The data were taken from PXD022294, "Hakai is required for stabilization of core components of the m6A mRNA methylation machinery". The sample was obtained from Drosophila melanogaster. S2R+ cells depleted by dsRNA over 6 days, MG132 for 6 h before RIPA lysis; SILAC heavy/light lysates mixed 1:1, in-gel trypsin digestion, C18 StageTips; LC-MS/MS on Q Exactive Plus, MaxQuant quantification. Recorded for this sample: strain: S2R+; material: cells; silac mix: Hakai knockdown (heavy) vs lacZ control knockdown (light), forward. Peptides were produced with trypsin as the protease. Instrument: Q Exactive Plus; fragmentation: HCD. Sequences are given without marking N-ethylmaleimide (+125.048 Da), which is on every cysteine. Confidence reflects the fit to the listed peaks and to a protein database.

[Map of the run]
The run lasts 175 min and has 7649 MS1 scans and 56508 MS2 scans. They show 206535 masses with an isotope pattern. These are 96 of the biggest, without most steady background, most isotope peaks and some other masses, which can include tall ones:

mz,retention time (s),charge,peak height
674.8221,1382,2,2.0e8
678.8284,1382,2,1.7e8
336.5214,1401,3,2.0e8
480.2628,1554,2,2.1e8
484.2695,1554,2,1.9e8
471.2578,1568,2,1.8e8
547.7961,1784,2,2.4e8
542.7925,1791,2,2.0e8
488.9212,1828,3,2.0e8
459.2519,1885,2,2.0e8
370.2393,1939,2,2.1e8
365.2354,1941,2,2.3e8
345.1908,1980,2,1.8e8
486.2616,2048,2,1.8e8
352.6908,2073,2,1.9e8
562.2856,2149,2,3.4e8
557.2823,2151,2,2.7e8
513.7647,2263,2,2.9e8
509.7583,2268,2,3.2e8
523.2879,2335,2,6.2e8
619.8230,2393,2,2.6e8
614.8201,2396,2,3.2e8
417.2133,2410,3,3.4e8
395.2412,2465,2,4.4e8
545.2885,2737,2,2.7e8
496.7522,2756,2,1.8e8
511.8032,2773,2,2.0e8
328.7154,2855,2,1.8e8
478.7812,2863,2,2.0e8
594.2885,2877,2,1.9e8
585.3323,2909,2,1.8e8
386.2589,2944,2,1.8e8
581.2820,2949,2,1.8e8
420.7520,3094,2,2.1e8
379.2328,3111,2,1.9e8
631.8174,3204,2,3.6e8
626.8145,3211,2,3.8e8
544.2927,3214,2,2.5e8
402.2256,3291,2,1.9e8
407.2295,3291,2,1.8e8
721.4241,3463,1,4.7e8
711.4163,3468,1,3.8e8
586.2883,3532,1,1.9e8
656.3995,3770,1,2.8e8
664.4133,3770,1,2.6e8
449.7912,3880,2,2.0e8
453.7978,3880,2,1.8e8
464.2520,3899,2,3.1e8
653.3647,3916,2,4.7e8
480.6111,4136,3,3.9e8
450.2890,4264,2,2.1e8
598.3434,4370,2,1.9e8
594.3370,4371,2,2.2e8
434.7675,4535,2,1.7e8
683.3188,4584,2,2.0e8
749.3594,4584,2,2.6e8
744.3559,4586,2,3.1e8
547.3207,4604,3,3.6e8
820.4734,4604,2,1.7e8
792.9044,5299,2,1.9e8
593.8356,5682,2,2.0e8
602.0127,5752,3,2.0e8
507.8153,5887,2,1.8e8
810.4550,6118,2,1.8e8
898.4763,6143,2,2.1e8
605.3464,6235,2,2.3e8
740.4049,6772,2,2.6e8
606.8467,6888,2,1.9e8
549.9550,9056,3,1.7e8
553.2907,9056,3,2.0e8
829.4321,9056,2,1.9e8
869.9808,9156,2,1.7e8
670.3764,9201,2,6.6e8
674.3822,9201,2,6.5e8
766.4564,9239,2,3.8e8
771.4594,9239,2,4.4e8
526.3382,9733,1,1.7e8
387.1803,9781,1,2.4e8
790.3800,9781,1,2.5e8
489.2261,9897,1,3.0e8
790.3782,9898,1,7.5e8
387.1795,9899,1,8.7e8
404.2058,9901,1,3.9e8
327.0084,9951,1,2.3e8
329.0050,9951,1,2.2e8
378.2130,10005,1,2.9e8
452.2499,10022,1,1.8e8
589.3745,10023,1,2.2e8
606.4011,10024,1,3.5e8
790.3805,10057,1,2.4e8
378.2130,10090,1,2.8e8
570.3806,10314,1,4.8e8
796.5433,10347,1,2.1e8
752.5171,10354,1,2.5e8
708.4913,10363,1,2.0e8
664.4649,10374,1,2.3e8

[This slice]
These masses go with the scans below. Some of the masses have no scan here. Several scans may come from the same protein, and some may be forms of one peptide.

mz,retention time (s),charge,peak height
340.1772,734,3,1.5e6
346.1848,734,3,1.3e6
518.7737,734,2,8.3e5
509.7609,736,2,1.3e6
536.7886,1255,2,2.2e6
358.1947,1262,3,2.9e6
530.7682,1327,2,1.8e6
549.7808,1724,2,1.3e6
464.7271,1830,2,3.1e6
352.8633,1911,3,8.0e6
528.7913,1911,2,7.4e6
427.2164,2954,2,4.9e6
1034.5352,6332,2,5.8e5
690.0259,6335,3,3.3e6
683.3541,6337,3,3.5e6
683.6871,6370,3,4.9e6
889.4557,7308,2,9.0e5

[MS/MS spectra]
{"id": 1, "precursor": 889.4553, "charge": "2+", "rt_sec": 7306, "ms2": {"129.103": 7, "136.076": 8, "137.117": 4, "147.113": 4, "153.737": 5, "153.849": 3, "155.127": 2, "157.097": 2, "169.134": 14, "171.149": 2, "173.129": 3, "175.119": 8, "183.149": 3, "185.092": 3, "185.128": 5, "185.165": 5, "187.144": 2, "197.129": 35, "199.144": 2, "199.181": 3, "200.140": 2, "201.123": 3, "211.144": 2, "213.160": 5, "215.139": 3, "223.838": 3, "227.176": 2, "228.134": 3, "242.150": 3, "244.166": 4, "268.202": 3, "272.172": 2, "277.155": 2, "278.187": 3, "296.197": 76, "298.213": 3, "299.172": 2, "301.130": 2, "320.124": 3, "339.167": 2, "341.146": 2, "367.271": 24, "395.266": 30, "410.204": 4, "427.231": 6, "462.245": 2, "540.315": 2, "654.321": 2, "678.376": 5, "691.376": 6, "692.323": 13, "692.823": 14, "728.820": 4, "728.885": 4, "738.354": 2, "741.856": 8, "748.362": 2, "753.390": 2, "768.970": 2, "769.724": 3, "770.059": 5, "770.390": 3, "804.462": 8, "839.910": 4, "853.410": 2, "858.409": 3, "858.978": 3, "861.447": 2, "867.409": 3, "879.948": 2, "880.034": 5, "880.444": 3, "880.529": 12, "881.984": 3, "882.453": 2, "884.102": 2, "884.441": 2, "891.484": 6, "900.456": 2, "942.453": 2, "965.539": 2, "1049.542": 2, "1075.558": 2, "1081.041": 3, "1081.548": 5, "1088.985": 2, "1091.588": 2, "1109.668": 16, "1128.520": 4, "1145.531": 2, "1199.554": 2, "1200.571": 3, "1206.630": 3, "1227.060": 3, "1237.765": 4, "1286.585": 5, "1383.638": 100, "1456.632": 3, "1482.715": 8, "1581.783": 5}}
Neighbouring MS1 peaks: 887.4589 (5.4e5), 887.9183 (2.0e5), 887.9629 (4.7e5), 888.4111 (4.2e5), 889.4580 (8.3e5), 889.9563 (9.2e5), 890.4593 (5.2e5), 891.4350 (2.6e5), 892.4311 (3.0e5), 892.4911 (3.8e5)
Fragment matches: 175.119 is y1, 654.321 is y5, 753.390 is y6, 900.456 is y7, 1128.520 is y8, 1199.554 is y9, 1286.585 is y10, 1383.638 is y11, 692.323 is y11^2+, 1482.715 is y12, 741.856 is y12^2+, 1581.783 is y13, 839.910 is y14^2+, 197.129 is b2, 296.197 is b3, 395.266 is b4, 882.453 is y7-H2O, 278.187 is b3-H2O, 169.134 is a2, 268.202 is a3, 367.271 is a4, 880.444 is parent-H2O^2+, 157.097 is internal PS-CO, 171.149 is internal VV-CO, 185.092 is internal PS, 199.144 is internal VV, 136.076 is Imm-Y, 692.823 is y11^2+ M+1
Possible identities: {"VPVVPSACFVNTYTR": "99%"}
Protein: RE66761p (Tom70, Q8MT29)

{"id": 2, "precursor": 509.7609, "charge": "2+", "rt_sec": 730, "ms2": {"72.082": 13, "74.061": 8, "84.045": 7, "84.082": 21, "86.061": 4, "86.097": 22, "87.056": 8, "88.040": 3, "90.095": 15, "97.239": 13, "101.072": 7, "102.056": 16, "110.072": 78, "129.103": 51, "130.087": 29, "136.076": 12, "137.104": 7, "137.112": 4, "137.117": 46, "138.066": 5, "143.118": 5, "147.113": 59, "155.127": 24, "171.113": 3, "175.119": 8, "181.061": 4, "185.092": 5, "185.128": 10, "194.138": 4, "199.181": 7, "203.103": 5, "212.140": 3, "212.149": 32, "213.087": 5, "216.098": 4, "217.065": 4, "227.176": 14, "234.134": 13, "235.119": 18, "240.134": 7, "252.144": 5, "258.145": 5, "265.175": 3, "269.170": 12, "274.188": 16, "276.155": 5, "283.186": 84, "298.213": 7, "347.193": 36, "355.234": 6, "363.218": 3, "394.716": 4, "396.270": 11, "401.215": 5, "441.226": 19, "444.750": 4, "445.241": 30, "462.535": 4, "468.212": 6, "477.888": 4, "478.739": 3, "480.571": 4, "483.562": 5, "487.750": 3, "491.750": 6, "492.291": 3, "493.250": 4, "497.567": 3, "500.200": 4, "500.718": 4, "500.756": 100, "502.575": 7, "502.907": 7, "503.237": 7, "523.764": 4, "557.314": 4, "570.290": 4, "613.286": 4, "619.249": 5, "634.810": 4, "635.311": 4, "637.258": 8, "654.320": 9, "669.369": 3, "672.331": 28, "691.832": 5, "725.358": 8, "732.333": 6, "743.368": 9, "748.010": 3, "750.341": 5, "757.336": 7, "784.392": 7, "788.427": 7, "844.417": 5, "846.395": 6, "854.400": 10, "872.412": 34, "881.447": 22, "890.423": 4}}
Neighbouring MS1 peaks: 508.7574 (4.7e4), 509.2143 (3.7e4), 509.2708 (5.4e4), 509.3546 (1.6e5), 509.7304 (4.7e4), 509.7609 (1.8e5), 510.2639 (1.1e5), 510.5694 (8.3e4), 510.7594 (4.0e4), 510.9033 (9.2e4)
Fragment matches: 147.113 is y1, 276.155 is y2, 347.193 is y3, 788.427 is y7, 394.716 is y7^2+, 445.241 is y8^2+, 672.331 is b6, 743.368 is b7, 872.412 is b8, 129.103 is y1-H2O, 130.087 is y1-NH3, 258.145 is y2-H2O, 213.087 is b2-H2O, 654.320 is b6-H2O, 725.358 is b7-H2O, 854.400 is b8-H2O, 102.056 is a1, 203.103 is a2, 844.417 is a8, 500.756 is parent-H2O^2+, 74.061 is Imm-T, 84.045 is Imm-E-H2O, 84.082 is Imm-K-NH3, 86.097 is Imm-L/I, 88.040 is Imm-D
Possible identities: {"ETGRLDAEK": "90%"}
Protein: RE66761p (Tom70, Q8MT29)

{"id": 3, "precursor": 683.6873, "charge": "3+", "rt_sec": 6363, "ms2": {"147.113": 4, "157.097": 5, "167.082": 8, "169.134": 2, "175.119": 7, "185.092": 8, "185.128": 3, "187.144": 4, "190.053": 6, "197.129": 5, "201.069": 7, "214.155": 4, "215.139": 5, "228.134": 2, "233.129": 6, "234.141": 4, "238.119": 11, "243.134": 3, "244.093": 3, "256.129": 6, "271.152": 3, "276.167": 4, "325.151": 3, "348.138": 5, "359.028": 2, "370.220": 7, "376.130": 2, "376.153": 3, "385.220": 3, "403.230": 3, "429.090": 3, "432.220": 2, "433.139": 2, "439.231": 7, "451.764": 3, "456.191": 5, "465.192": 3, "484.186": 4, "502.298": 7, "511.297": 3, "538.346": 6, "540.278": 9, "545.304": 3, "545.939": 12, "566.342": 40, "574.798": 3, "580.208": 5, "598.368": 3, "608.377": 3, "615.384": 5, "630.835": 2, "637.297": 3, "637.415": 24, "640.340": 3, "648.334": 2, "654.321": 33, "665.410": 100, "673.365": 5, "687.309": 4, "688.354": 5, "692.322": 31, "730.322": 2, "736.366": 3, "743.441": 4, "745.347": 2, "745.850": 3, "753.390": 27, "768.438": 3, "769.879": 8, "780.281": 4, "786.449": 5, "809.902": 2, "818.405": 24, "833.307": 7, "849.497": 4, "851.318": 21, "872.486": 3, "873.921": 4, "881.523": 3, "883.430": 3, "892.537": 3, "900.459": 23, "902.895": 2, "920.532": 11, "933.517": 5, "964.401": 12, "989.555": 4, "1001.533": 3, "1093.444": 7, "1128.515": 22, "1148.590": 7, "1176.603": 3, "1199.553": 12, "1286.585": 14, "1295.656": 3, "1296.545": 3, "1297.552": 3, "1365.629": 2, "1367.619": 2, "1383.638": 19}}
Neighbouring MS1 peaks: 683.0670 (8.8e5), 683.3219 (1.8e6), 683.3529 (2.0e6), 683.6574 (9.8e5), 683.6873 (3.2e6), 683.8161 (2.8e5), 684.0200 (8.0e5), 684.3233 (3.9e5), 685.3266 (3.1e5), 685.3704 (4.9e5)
Fragment matches: 175.119 is y1, 276.167 is y2, 439.231 is y3, 540.278 is y4, 654.321 is y5, 753.390 is y6, 900.459 is y7, 1128.515 is y8, 1199.553 is y9, 1286.585 is y10, 1383.638 is y11, 692.322 is y11^2+, 271.152 is b2, 370.220 is b3, 234.141 is b4^2+, 566.342 is b5, 665.410 is b6, 849.497 is b8, 920.532 is b9, 1148.590 is b10, 574.798 is b10^2+, 1295.656 is b11, 648.334 is b11^2+, 637.297 is y5-NH3, 736.366 is y6-NH3, 883.430 is y7-NH3, 1365.629 is y11-H2O, 451.764 is b9-H2O^2+, 538.346 is a5, 637.415 is a6, 892.537 is a9, 157.097 is internal PS-CO, 167.082 is internal PS-H2O, 169.134 is internal VP-CO, 185.092 is internal PS, 197.129 is internal VP, 238.119 is internal PSA-H2O, 256.129 is internal PSA, 484.186 is internal PSAC, 730.322 is internal PSACFV
Possible identities: {"NRVPVVPSACFVNTYTR isolated at M+1": "99%"}
Protein: RE66761p (Tom70, Q8MT29)

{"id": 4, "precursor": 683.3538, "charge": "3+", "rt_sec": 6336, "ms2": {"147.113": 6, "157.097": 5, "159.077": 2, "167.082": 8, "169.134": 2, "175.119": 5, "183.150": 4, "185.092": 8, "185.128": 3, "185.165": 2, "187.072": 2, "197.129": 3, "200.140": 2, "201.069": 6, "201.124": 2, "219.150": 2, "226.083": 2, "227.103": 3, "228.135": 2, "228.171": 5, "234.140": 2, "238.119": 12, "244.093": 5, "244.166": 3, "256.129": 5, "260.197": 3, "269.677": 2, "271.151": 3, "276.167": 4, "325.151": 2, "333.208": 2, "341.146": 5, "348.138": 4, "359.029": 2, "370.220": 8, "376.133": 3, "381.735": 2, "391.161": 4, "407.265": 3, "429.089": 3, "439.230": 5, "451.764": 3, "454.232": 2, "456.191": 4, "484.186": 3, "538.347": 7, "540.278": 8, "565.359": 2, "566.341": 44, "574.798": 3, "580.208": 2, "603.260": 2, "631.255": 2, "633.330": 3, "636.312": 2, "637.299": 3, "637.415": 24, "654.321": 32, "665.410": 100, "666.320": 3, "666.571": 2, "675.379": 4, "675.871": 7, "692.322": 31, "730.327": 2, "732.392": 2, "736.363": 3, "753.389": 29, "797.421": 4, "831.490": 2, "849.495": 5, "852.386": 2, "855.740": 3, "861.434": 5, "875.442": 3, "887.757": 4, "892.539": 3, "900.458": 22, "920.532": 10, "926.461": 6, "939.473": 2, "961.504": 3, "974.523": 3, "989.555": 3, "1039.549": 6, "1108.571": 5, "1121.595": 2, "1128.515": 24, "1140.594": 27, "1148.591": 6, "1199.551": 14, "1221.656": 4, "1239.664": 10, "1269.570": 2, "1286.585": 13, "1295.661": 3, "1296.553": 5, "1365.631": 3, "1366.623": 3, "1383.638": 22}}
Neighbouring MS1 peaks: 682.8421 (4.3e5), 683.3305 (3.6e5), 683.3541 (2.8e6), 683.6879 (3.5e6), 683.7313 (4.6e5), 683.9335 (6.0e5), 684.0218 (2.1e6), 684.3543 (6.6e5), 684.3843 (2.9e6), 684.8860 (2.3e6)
Relative to scan 1, this peptide measures about 270.14 Da heavier. The peaks in common include scan 1's y5, y6, y7, y8, y9, y10, y11 and y11^2+. Moved by the same mass: that scan's b3 to 566.341 (b5 here), b4 to 665.410 (b6 here).
Fragment matches: 175.119 is y1, 276.167 is y2, 439.230 is y3, 540.278 is y4, 654.321 is y5, 753.389 is y6, 900.458 is y7, 1128.515 is y8, 1199.551 is y9, 1286.585 is y10, 1383.638 is y11, 692.322 is y11^2+, 271.151 is b2, 370.220 is b3, 234.140 is b4^2+, 566.341 is b5, 665.410 is b6, 333.208 is b6^2+, 381.735 is b7^2+, 849.495 is b8, 920.532 is b9, 1148.591 is b10, 574.798 is b10^2+, 1295.661 is b11, 636.312 is y5-H2O, 637.299 is y5-NH3, 736.363 is y6-NH3, 1269.570 is y10-NH3, 1365.631 is y11-H2O, 1366.623 is y11-NH3, 831.490 is b8-H2O, 451.764 is b9-H2O^2+, 538.347 is a5, 637.415 is a6, 892.539 is a9, 157.097 is internal PS-CO, 159.077 is internal SA, 167.082 is internal PS-H2O, 169.134 is internal VP-CO, 185.092 is internal PS, 197.129 is internal VP, 238.119 is internal PSA-H2O, 256.129 is internal PSA, 348.138 is internal CF-CO, 376.133 is internal CF, 484.186 is internal PSAC, 631.255 is internal PSACF, 730.327 is internal PSACFV
Possible identities: {"NRVPVVPSACFVNTYTR": "99%"}
Protein: RE66761p (Tom70, Q8MT29)

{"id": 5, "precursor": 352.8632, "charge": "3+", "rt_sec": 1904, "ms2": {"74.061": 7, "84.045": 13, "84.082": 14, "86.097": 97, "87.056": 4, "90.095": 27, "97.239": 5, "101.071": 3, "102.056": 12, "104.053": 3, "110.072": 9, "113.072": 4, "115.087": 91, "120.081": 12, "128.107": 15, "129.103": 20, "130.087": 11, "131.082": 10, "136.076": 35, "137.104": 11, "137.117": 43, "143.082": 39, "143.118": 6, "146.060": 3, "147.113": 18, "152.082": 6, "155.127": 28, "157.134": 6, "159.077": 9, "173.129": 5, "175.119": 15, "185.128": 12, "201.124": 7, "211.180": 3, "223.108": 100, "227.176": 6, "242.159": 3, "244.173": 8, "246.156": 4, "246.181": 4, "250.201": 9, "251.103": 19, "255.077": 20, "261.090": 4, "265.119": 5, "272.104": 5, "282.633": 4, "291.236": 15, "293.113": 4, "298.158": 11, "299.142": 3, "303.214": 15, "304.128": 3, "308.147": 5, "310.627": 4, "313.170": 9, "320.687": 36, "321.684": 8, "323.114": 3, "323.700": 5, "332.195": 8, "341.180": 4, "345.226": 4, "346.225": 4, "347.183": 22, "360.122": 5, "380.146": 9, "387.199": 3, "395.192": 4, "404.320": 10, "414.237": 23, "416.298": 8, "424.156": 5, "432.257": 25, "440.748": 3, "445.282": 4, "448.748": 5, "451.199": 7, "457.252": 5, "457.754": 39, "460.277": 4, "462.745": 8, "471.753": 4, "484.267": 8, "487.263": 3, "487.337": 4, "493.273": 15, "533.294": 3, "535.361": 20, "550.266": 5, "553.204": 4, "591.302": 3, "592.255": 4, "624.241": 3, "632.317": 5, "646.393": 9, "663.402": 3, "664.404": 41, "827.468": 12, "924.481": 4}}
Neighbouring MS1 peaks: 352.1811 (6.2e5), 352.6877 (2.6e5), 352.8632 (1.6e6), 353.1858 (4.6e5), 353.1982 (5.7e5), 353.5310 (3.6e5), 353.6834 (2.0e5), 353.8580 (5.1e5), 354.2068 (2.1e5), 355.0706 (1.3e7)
Fragment matches: 155.127 is y1, 291.236 is y2, 404.320 is y3, 535.361 is y4, 664.404 is y5, 827.468 is y6, 414.237 is y6^2+, 457.754 is y7^2+, 493.273 is y8^2+, 143.082 is b2, 137.117 is y1-H2O, 646.393 is y5-H2O, 323.700 is y5-H2O^2+, 448.748 is y7-H2O^2+, 484.267 is y8-H2O^2+, 115.087 is a2, 131.082 is internal AS-CO, 159.077 is internal AS, 223.108 is internal SY-CO, 250.201 is internal LK(+8.01), 251.103 is internal SY, 261.090 is internal EM, 265.119 is internal YE-CO, 293.113 is internal YE, 380.146 is internal SYE, 424.156 is internal YEM, 84.045 is Imm-E-H2O, 86.097 is Imm-L/I, 102.056 is Imm-E, 104.053 is Imm-M, 136.076 is Imm-Y
Possible identities: {"AASYEMLK(+8.01)K(+8.01)": "99%"}
Protein: RE66761p (Tom70, Q8MT29)

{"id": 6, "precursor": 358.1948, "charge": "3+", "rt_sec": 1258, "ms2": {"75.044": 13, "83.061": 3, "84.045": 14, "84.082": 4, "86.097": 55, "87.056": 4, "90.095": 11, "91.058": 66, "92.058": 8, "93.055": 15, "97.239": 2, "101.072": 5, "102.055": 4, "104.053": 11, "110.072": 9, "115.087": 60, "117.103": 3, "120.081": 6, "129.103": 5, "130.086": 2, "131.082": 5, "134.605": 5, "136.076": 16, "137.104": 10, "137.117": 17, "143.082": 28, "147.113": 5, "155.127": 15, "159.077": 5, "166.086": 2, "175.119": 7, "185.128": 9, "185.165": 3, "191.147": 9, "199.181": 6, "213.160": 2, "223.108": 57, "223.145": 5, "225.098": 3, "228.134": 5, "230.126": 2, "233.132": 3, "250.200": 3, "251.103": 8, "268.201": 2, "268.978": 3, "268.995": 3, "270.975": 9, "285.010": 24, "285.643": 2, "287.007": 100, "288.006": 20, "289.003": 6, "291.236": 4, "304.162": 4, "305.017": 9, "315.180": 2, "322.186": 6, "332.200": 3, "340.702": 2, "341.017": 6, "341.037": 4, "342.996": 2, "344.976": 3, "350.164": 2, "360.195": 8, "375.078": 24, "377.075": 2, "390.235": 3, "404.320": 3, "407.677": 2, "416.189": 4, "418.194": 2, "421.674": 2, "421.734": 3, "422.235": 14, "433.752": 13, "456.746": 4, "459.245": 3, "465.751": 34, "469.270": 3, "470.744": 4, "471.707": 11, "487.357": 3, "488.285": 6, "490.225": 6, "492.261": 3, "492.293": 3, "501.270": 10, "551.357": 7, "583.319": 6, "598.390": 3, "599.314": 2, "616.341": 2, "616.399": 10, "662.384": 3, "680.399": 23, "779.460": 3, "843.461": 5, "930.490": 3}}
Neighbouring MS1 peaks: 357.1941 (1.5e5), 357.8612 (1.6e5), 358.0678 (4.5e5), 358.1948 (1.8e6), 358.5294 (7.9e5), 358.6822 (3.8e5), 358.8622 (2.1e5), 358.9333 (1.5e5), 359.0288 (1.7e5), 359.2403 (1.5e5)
Against scan 5, this peptide measures about 15.99 Da heavier. The peaks in common include scan 5's b2, y1, y2 and y3. Shifted by that mass, divided by the ion's charge: that scan's y4 to 551.357, y5 to 680.399, y6 to 843.461, y6^2+ to 422.235, y7^2+ to 465.751.
Fragment matches: 155.127 is y1, 291.236 is y2, 404.320 is y3, 551.357 is y4, 680.399 is y5, 340.702 is y5^2+, 843.461 is y6, 422.235 is y6^2+, 930.490 is y7, 465.751 is y7^2+, 501.270 is y8^2+, 143.082 is b2, 137.117 is y1-H2O, 487.357 is y4-CH4SO, 616.399 is y5-CH4SO, 662.384 is y5-H2O, 779.460 is y6-CH4SO, 390.235 is y6-CH4SO^2+, 433.752 is y7-CH4SO^2+, 456.746 is y7-H2O^2+, 469.270 is y8-CH4SO^2+, 492.261 is y8-H2O^2+, 115.087 is a2, 84.045 is Imm-E-H2O, 86.097 is Imm-L/I, 102.055 is Imm-E, 104.053 is Imm-M, 136.076 is Imm-Y
Possible identities: {"AASYEM(+15.99)LK(+8.01)K(+8.01)": "99%"}
Protein: RE66761p (Tom70, Q8MT29)

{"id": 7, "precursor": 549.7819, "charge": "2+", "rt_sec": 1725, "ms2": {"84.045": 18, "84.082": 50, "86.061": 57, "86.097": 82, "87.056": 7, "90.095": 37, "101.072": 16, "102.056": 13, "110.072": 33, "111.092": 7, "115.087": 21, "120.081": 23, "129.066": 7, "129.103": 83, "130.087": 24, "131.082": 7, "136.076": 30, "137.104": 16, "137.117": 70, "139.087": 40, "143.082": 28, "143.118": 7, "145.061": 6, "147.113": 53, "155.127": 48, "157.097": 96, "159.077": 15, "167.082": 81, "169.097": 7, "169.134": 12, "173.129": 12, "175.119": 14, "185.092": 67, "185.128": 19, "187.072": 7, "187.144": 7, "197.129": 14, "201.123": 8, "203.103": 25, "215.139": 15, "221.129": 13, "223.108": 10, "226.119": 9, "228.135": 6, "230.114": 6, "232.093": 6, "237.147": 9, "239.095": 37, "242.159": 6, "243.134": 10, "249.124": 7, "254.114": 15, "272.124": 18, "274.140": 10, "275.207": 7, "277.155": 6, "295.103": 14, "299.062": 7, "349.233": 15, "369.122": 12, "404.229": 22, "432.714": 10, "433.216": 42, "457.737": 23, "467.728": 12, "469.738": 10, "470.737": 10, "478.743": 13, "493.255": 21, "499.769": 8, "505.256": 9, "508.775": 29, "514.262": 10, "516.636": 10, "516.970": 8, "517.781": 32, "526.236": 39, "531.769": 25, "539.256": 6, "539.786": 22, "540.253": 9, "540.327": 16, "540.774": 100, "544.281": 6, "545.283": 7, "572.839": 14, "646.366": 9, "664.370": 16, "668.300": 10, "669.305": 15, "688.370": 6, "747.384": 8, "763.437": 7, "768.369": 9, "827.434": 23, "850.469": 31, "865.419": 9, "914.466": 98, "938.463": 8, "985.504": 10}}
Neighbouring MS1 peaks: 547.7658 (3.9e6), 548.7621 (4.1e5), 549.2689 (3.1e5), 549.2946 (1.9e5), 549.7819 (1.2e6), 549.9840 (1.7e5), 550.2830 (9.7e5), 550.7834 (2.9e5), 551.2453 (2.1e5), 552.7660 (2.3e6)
Fragment matches: 147.113 is y1, 275.207 is y2, 664.370 is y5, 827.434 is y6, 914.466 is y7, 457.737 is y7^2+, 985.504 is y8, 493.255 is y8^2+, 185.092 is b2, 272.124 is b3, 129.103 is y1-H2O, 130.087 is y1-NH3, 646.366 is y5-H2O, 763.437 is y6-CH4SO, 850.469 is y7-CH4SO, 167.082 is b2-H2O, 254.114 is b3-H2O, 86.061 is a1, 157.097 is a2, 517.781 is parent-CH4SO^2+, 540.774 is parent-H2O^2+, 84.045 is Imm-E-H2O, 84.082 is Imm-K-NH3, 86.097 is Imm-L/I, 102.056 is Imm-E, 136.076 is Imm-Y
Possible identities: {"(+42.01)-AASYEM(+15.99)LKK": "80%"}
Protein: RE66761p (Tom70, Q8MT29), if the peptide is right

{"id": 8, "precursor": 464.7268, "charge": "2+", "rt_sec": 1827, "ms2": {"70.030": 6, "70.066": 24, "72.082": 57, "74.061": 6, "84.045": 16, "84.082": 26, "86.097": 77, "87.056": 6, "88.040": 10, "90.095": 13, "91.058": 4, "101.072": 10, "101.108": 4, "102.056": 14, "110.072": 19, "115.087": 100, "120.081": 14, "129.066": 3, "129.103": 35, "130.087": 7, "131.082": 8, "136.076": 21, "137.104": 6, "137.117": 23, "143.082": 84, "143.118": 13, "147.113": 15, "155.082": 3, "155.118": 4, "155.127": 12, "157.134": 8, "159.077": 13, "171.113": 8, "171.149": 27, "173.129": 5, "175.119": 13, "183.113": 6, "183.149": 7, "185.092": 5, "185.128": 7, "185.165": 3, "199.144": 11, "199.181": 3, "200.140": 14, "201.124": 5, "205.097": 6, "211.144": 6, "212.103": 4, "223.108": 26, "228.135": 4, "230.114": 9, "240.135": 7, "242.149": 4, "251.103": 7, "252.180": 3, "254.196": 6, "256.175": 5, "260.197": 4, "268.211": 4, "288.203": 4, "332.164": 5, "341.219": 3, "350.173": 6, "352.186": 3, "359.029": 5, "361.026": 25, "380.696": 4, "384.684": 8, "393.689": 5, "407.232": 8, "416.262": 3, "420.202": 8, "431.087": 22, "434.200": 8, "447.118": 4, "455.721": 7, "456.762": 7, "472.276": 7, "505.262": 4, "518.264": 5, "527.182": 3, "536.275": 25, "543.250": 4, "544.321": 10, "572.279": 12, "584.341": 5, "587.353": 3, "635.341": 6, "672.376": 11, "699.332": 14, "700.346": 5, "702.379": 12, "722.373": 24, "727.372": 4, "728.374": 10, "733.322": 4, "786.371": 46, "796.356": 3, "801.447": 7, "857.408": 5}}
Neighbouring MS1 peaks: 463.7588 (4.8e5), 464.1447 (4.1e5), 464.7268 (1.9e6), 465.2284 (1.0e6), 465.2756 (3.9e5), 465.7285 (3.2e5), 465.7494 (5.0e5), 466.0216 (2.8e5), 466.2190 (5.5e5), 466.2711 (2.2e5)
Compared with scan 6, this peptide measures about 144.12 Da lighter. Recurring here: scan 6's b2. Moved by the same mass, divided by the ion's charge: scan 6's y2 to 147.113 (y1 here), y3 to 260.197 (y2 here), y4 to 407.232 (y3 here), y5 to 536.275 (y4 here), y6^2+ to 350.173 (y5^2+ here).
Fragment matches: 147.113 is y1, 260.197 is y2, 407.232 is y3, 536.275 is y4, 350.173 is y5^2+, 786.371 is y6, 393.689 is y6^2+, 857.408 is y7, 143.082 is b2, 230.114 is b3, 129.103 is y1-H2O, 130.087 is y1-NH3, 472.276 is y4-CH4SO, 518.264 is y4-H2O, 635.341 is y5-CH4SO, 722.373 is y6-CH4SO, 384.684 is y6-H2O^2+, 420.202 is y7-H2O^2+, 212.103 is b3-H2O, 115.087 is a2, 455.721 is parent-H2O^2+, 527.182 is internal SYEM(+15.99), 84.045 is Imm-E-H2O, 84.082 is Imm-K-NH3, 86.097 is Imm-L/I, 101.108 is Imm-K, 102.056 is Imm-E, 136.076 is Imm-Y
Possible identities: {"AASYEM(+15.99)LK": "99%"}
Protein: RE66761p (Tom70, Q8MT29)

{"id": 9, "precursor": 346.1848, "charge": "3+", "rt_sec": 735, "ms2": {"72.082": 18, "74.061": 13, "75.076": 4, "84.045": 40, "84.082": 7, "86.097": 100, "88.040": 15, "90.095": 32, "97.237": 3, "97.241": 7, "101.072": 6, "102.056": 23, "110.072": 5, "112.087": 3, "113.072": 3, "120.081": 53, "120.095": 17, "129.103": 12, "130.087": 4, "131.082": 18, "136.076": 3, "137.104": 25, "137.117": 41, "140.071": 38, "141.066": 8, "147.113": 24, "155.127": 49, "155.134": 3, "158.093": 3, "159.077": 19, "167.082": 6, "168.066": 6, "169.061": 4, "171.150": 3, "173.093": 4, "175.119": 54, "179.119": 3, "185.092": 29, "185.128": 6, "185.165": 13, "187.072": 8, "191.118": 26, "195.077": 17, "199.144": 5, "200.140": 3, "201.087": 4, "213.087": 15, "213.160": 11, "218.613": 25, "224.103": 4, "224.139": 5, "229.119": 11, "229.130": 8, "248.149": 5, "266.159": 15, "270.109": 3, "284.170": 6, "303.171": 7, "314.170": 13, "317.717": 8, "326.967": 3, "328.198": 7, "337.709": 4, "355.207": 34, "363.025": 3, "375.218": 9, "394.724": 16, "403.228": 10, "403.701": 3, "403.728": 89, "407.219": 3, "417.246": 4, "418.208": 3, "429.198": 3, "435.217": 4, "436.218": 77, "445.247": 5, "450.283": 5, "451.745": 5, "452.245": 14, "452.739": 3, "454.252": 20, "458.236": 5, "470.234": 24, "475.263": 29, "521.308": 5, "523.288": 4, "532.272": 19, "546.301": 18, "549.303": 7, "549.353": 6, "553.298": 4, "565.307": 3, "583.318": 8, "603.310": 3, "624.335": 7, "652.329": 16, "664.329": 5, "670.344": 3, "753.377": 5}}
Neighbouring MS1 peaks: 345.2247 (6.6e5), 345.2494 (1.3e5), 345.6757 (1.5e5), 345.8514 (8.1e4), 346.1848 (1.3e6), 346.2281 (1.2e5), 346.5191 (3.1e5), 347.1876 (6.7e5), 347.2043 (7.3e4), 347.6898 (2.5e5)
Fragment matches: 155.127 is y1, 284.170 is y2, 355.207 is y3, 470.234 is y4, 583.318 is y5, 375.218 is y6^2+, 403.728 is y7^2+, 454.252 is y8^2+, 303.171 is y8^3+, 753.377 is b7, 137.117 is y1-H2O, 266.159 is y2-H2O, 565.307 is y5-H2O, 394.724 is y7-H2O^2+, 445.247 is y8-H2O^2+, 213.087 is b2-H2O, 270.109 is b3-H2O, 436.218 is b4-H2O, 218.613 is b4-H2O^2+, 549.303 is b5-H2O, 664.329 is b6-H2O, 102.056 is a1, 429.198 is internal LDAE, 74.061 is Imm-T, 84.045 is Imm-E-H2O, 86.097 is Imm-L/I, 88.040 is Imm-D
Possible identities: {"ETGR(+10.01)LDAEK(+8.01)": "99%"}
Protein: RE66761p (Tom70, Q8MT29)

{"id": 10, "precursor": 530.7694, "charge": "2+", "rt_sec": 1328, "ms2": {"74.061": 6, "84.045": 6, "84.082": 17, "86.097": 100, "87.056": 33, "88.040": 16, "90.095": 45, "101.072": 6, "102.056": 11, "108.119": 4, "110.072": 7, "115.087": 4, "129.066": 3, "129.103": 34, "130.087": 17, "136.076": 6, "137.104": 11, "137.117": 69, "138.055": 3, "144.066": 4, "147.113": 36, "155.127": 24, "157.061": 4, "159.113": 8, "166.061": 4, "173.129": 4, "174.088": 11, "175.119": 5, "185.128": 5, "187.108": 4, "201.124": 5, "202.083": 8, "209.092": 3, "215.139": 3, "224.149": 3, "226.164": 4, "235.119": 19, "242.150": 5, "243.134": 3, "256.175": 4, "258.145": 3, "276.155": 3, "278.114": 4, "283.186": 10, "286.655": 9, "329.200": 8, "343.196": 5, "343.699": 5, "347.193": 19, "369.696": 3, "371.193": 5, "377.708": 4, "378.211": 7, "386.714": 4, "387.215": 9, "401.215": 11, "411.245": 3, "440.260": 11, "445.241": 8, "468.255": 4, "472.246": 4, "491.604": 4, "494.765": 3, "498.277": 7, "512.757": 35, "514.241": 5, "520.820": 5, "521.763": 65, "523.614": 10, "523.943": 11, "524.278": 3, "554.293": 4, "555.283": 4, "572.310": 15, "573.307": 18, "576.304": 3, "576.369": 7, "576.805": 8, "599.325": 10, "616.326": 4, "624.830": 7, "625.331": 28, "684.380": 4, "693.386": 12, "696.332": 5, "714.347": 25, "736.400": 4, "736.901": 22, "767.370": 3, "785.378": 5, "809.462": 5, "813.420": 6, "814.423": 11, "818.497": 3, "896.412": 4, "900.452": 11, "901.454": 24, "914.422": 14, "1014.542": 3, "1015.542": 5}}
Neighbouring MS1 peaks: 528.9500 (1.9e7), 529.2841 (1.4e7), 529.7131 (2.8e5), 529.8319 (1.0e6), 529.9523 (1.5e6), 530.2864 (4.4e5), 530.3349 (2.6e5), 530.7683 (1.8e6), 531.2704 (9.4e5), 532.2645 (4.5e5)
Fragment matches: no ion series assigned
Possible identities: no peptide assigned

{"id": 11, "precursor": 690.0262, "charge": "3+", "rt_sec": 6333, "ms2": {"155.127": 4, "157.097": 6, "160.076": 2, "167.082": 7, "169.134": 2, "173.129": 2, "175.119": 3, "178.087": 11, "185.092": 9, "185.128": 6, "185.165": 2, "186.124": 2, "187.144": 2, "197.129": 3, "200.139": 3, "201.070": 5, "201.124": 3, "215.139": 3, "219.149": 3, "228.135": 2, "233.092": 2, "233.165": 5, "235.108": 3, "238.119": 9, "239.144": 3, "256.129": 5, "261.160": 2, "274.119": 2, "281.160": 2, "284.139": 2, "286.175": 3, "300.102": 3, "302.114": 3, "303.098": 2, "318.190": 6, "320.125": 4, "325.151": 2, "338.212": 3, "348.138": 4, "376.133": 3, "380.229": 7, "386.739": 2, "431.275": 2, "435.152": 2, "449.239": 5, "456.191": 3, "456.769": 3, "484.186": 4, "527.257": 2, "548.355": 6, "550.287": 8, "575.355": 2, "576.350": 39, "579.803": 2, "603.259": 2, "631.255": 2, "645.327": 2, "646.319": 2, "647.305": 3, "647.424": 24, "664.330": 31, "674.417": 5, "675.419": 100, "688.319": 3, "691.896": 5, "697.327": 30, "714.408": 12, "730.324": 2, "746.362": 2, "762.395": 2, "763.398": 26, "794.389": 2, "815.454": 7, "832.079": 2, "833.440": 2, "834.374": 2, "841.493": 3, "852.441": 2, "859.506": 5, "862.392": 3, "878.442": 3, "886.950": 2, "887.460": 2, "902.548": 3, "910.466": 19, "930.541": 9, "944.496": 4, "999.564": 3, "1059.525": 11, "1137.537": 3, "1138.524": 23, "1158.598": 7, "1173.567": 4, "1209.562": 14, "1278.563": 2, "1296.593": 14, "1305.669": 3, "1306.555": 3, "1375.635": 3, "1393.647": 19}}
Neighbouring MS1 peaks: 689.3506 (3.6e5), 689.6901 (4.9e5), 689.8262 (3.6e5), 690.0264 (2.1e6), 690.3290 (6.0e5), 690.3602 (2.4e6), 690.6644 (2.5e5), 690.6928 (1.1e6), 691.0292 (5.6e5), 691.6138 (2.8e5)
Fragment matches: 185.128 is y1, 286.175 is y2, 449.239 is y3, 550.287 is y4, 664.330 is y5, 763.398 is y6, 910.466 is y7, 1138.524 is y8, 1209.562 is y9, 1296.593 is y10, 1393.647 is y11, 697.327 is y11^2+, 281.160 is b2, 380.229 is b3, 239.144 is b4^2+, 576.350 is b5, 675.419 is b6, 338.212 is b6^2+, 386.739 is b7^2+, 859.506 is b8, 930.541 is b9, 1158.598 is b10, 579.803 is b10^2+, 1305.669 is b11, 646.319 is y5-H2O, 647.305 is y5-NH3, 1375.635 is y11-H2O, 688.319 is y11-H2O^2+, 841.493 is b8-H2O, 456.769 is b9-H2O^2+, 548.355 is a5, 647.424 is a6, 902.548 is a9, 157.097 is internal PS-CO, 167.082 is internal PS-H2O, 169.134 is internal VP-CO, 185.092 is internal PS, 197.129 is internal VP, 238.119 is internal PSA-H2O, 256.129 is internal PSA, 300.102 is internal AC, 348.138 is internal CF-CO, 376.133 is internal CF, 484.186 is internal PSAC, 631.255 is internal PSACF, 730.324 is internal PSACFV
Possible identities: {"NR(+10.01)VPVVPSACFVNTYTR(+10.01)": "99%"}
Protein: RE66761p (Tom70, Q8MT29)

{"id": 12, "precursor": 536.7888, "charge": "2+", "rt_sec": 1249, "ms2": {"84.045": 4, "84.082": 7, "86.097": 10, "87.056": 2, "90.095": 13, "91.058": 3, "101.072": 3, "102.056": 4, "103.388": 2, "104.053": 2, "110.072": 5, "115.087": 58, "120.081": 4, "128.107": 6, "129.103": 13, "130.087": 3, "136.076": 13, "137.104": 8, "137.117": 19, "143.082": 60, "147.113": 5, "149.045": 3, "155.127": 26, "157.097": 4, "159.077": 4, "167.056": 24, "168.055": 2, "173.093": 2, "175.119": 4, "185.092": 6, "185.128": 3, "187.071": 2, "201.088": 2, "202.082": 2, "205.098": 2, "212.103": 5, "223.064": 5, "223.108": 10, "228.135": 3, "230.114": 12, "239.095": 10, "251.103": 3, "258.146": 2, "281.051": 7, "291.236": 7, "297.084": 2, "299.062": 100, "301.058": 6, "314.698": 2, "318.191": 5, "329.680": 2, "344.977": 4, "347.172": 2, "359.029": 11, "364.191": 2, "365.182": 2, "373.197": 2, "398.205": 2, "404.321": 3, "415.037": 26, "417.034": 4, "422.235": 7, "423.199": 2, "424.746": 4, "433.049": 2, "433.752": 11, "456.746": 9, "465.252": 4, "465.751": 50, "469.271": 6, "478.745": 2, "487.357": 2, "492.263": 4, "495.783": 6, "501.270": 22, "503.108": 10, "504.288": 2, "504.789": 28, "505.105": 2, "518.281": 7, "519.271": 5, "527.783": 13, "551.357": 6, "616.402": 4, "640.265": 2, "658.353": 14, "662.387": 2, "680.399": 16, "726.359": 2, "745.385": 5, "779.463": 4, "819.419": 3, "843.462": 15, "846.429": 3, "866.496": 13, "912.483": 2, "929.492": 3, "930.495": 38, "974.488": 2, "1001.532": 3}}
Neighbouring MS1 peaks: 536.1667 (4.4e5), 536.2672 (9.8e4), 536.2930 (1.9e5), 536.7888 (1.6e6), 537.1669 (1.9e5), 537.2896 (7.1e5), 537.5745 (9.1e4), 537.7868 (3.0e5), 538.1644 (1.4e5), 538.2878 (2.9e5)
Same neutral mass as scan 6, at another charge and at about the same time. Shared peaks include scan 6's y3, y4, y5, y6, y6^2+, y7, y7^2+ and y8^2+.
Fragment matches: 155.127 is y1, 291.236 is y2, 404.321 is y3, 551.357 is y4, 680.399 is y5, 843.462 is y6, 422.235 is y6^2+, 930.495 is y7, 465.751 is y7^2+, 1001.532 is y8, 501.270 is y8^2+, 143.082 is b2, 230.114 is b3, 137.117 is y1-H2O, 487.357 is y4-CH4SO, 616.402 is y5-CH4SO, 662.387 is y5-H2O, 779.463 is y6-CH4SO, 866.496 is y7-CH4SO, 912.483 is y7-H2O, 433.752 is y7-CH4SO^2+, 456.746 is y7-H2O^2+, 469.271 is y8-CH4SO^2+, 492.263 is y8-H2O^2+, 212.103 is b3-H2O, 115.087 is a2, 504.789 is parent-CH4SO^2+, 527.783 is parent-H2O^2+, 159.077 is internal AS, 223.108 is internal SY-CO, 251.103 is internal SY, 84.045 is Imm-E-H2O, 86.097 is Imm-L/I, 102.056 is Imm-E, 104.053 is Imm-M, 136.076 is Imm-Y
Possible identities: {"AASYEM(+15.99)LK(+8.01)K(+8.01)": "99%"}
Protein: RE66761p (Tom70, Q8MT29)

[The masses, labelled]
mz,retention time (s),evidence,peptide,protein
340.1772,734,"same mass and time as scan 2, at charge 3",ETGRLDAEK,Tom70
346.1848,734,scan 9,ETGR(+10.01)LDAEK(+8.01),Tom70
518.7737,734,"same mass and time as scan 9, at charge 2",ETGR(+10.01)LDAEK(+8.01),Tom70
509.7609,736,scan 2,ETGRLDAEK,Tom70
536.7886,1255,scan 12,AASYEM(+15.99)LK(+8.01)K(+8.01),Tom70
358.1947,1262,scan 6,AASYEM(+15.99)LK(+8.01)K(+8.01),Tom70
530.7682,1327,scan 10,unlabelled,-
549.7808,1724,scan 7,(+42.01)-AASYEM(+15.99)LKK (uncertain),"Tom70, if the peptide is right"
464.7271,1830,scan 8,AASYEM(+15.99)LK,Tom70
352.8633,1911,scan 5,AASYEMLK(+8.01)K(+8.01),Tom70
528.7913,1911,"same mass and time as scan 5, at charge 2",AASYEMLK(+8.01)K(+8.01),Tom70
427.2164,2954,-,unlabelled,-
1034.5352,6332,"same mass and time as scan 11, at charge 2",NR(+10.01)VPVVPSACFVNTYTR(+10.01),Tom70
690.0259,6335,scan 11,NR(+10.01)VPVVPSACFVNTYTR(+10.01),Tom70
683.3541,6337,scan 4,NRVPVVPSACFVNTYTR,Tom70
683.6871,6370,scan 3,NRVPVVPSACFVNTYTR isolated at M+1,Tom70
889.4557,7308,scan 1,VPVVPSACFVNTYTR,Tom70

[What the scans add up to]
- Scans 1, 2, 3, 4, 5, 6, 8, 9, 11 and 12: 5 peptides of RE66761p (Tom70, Q8MT29). These scans cover residues 136-144, 210-218 and 222-238 of its 589 residues. Scan 7 may belong here too.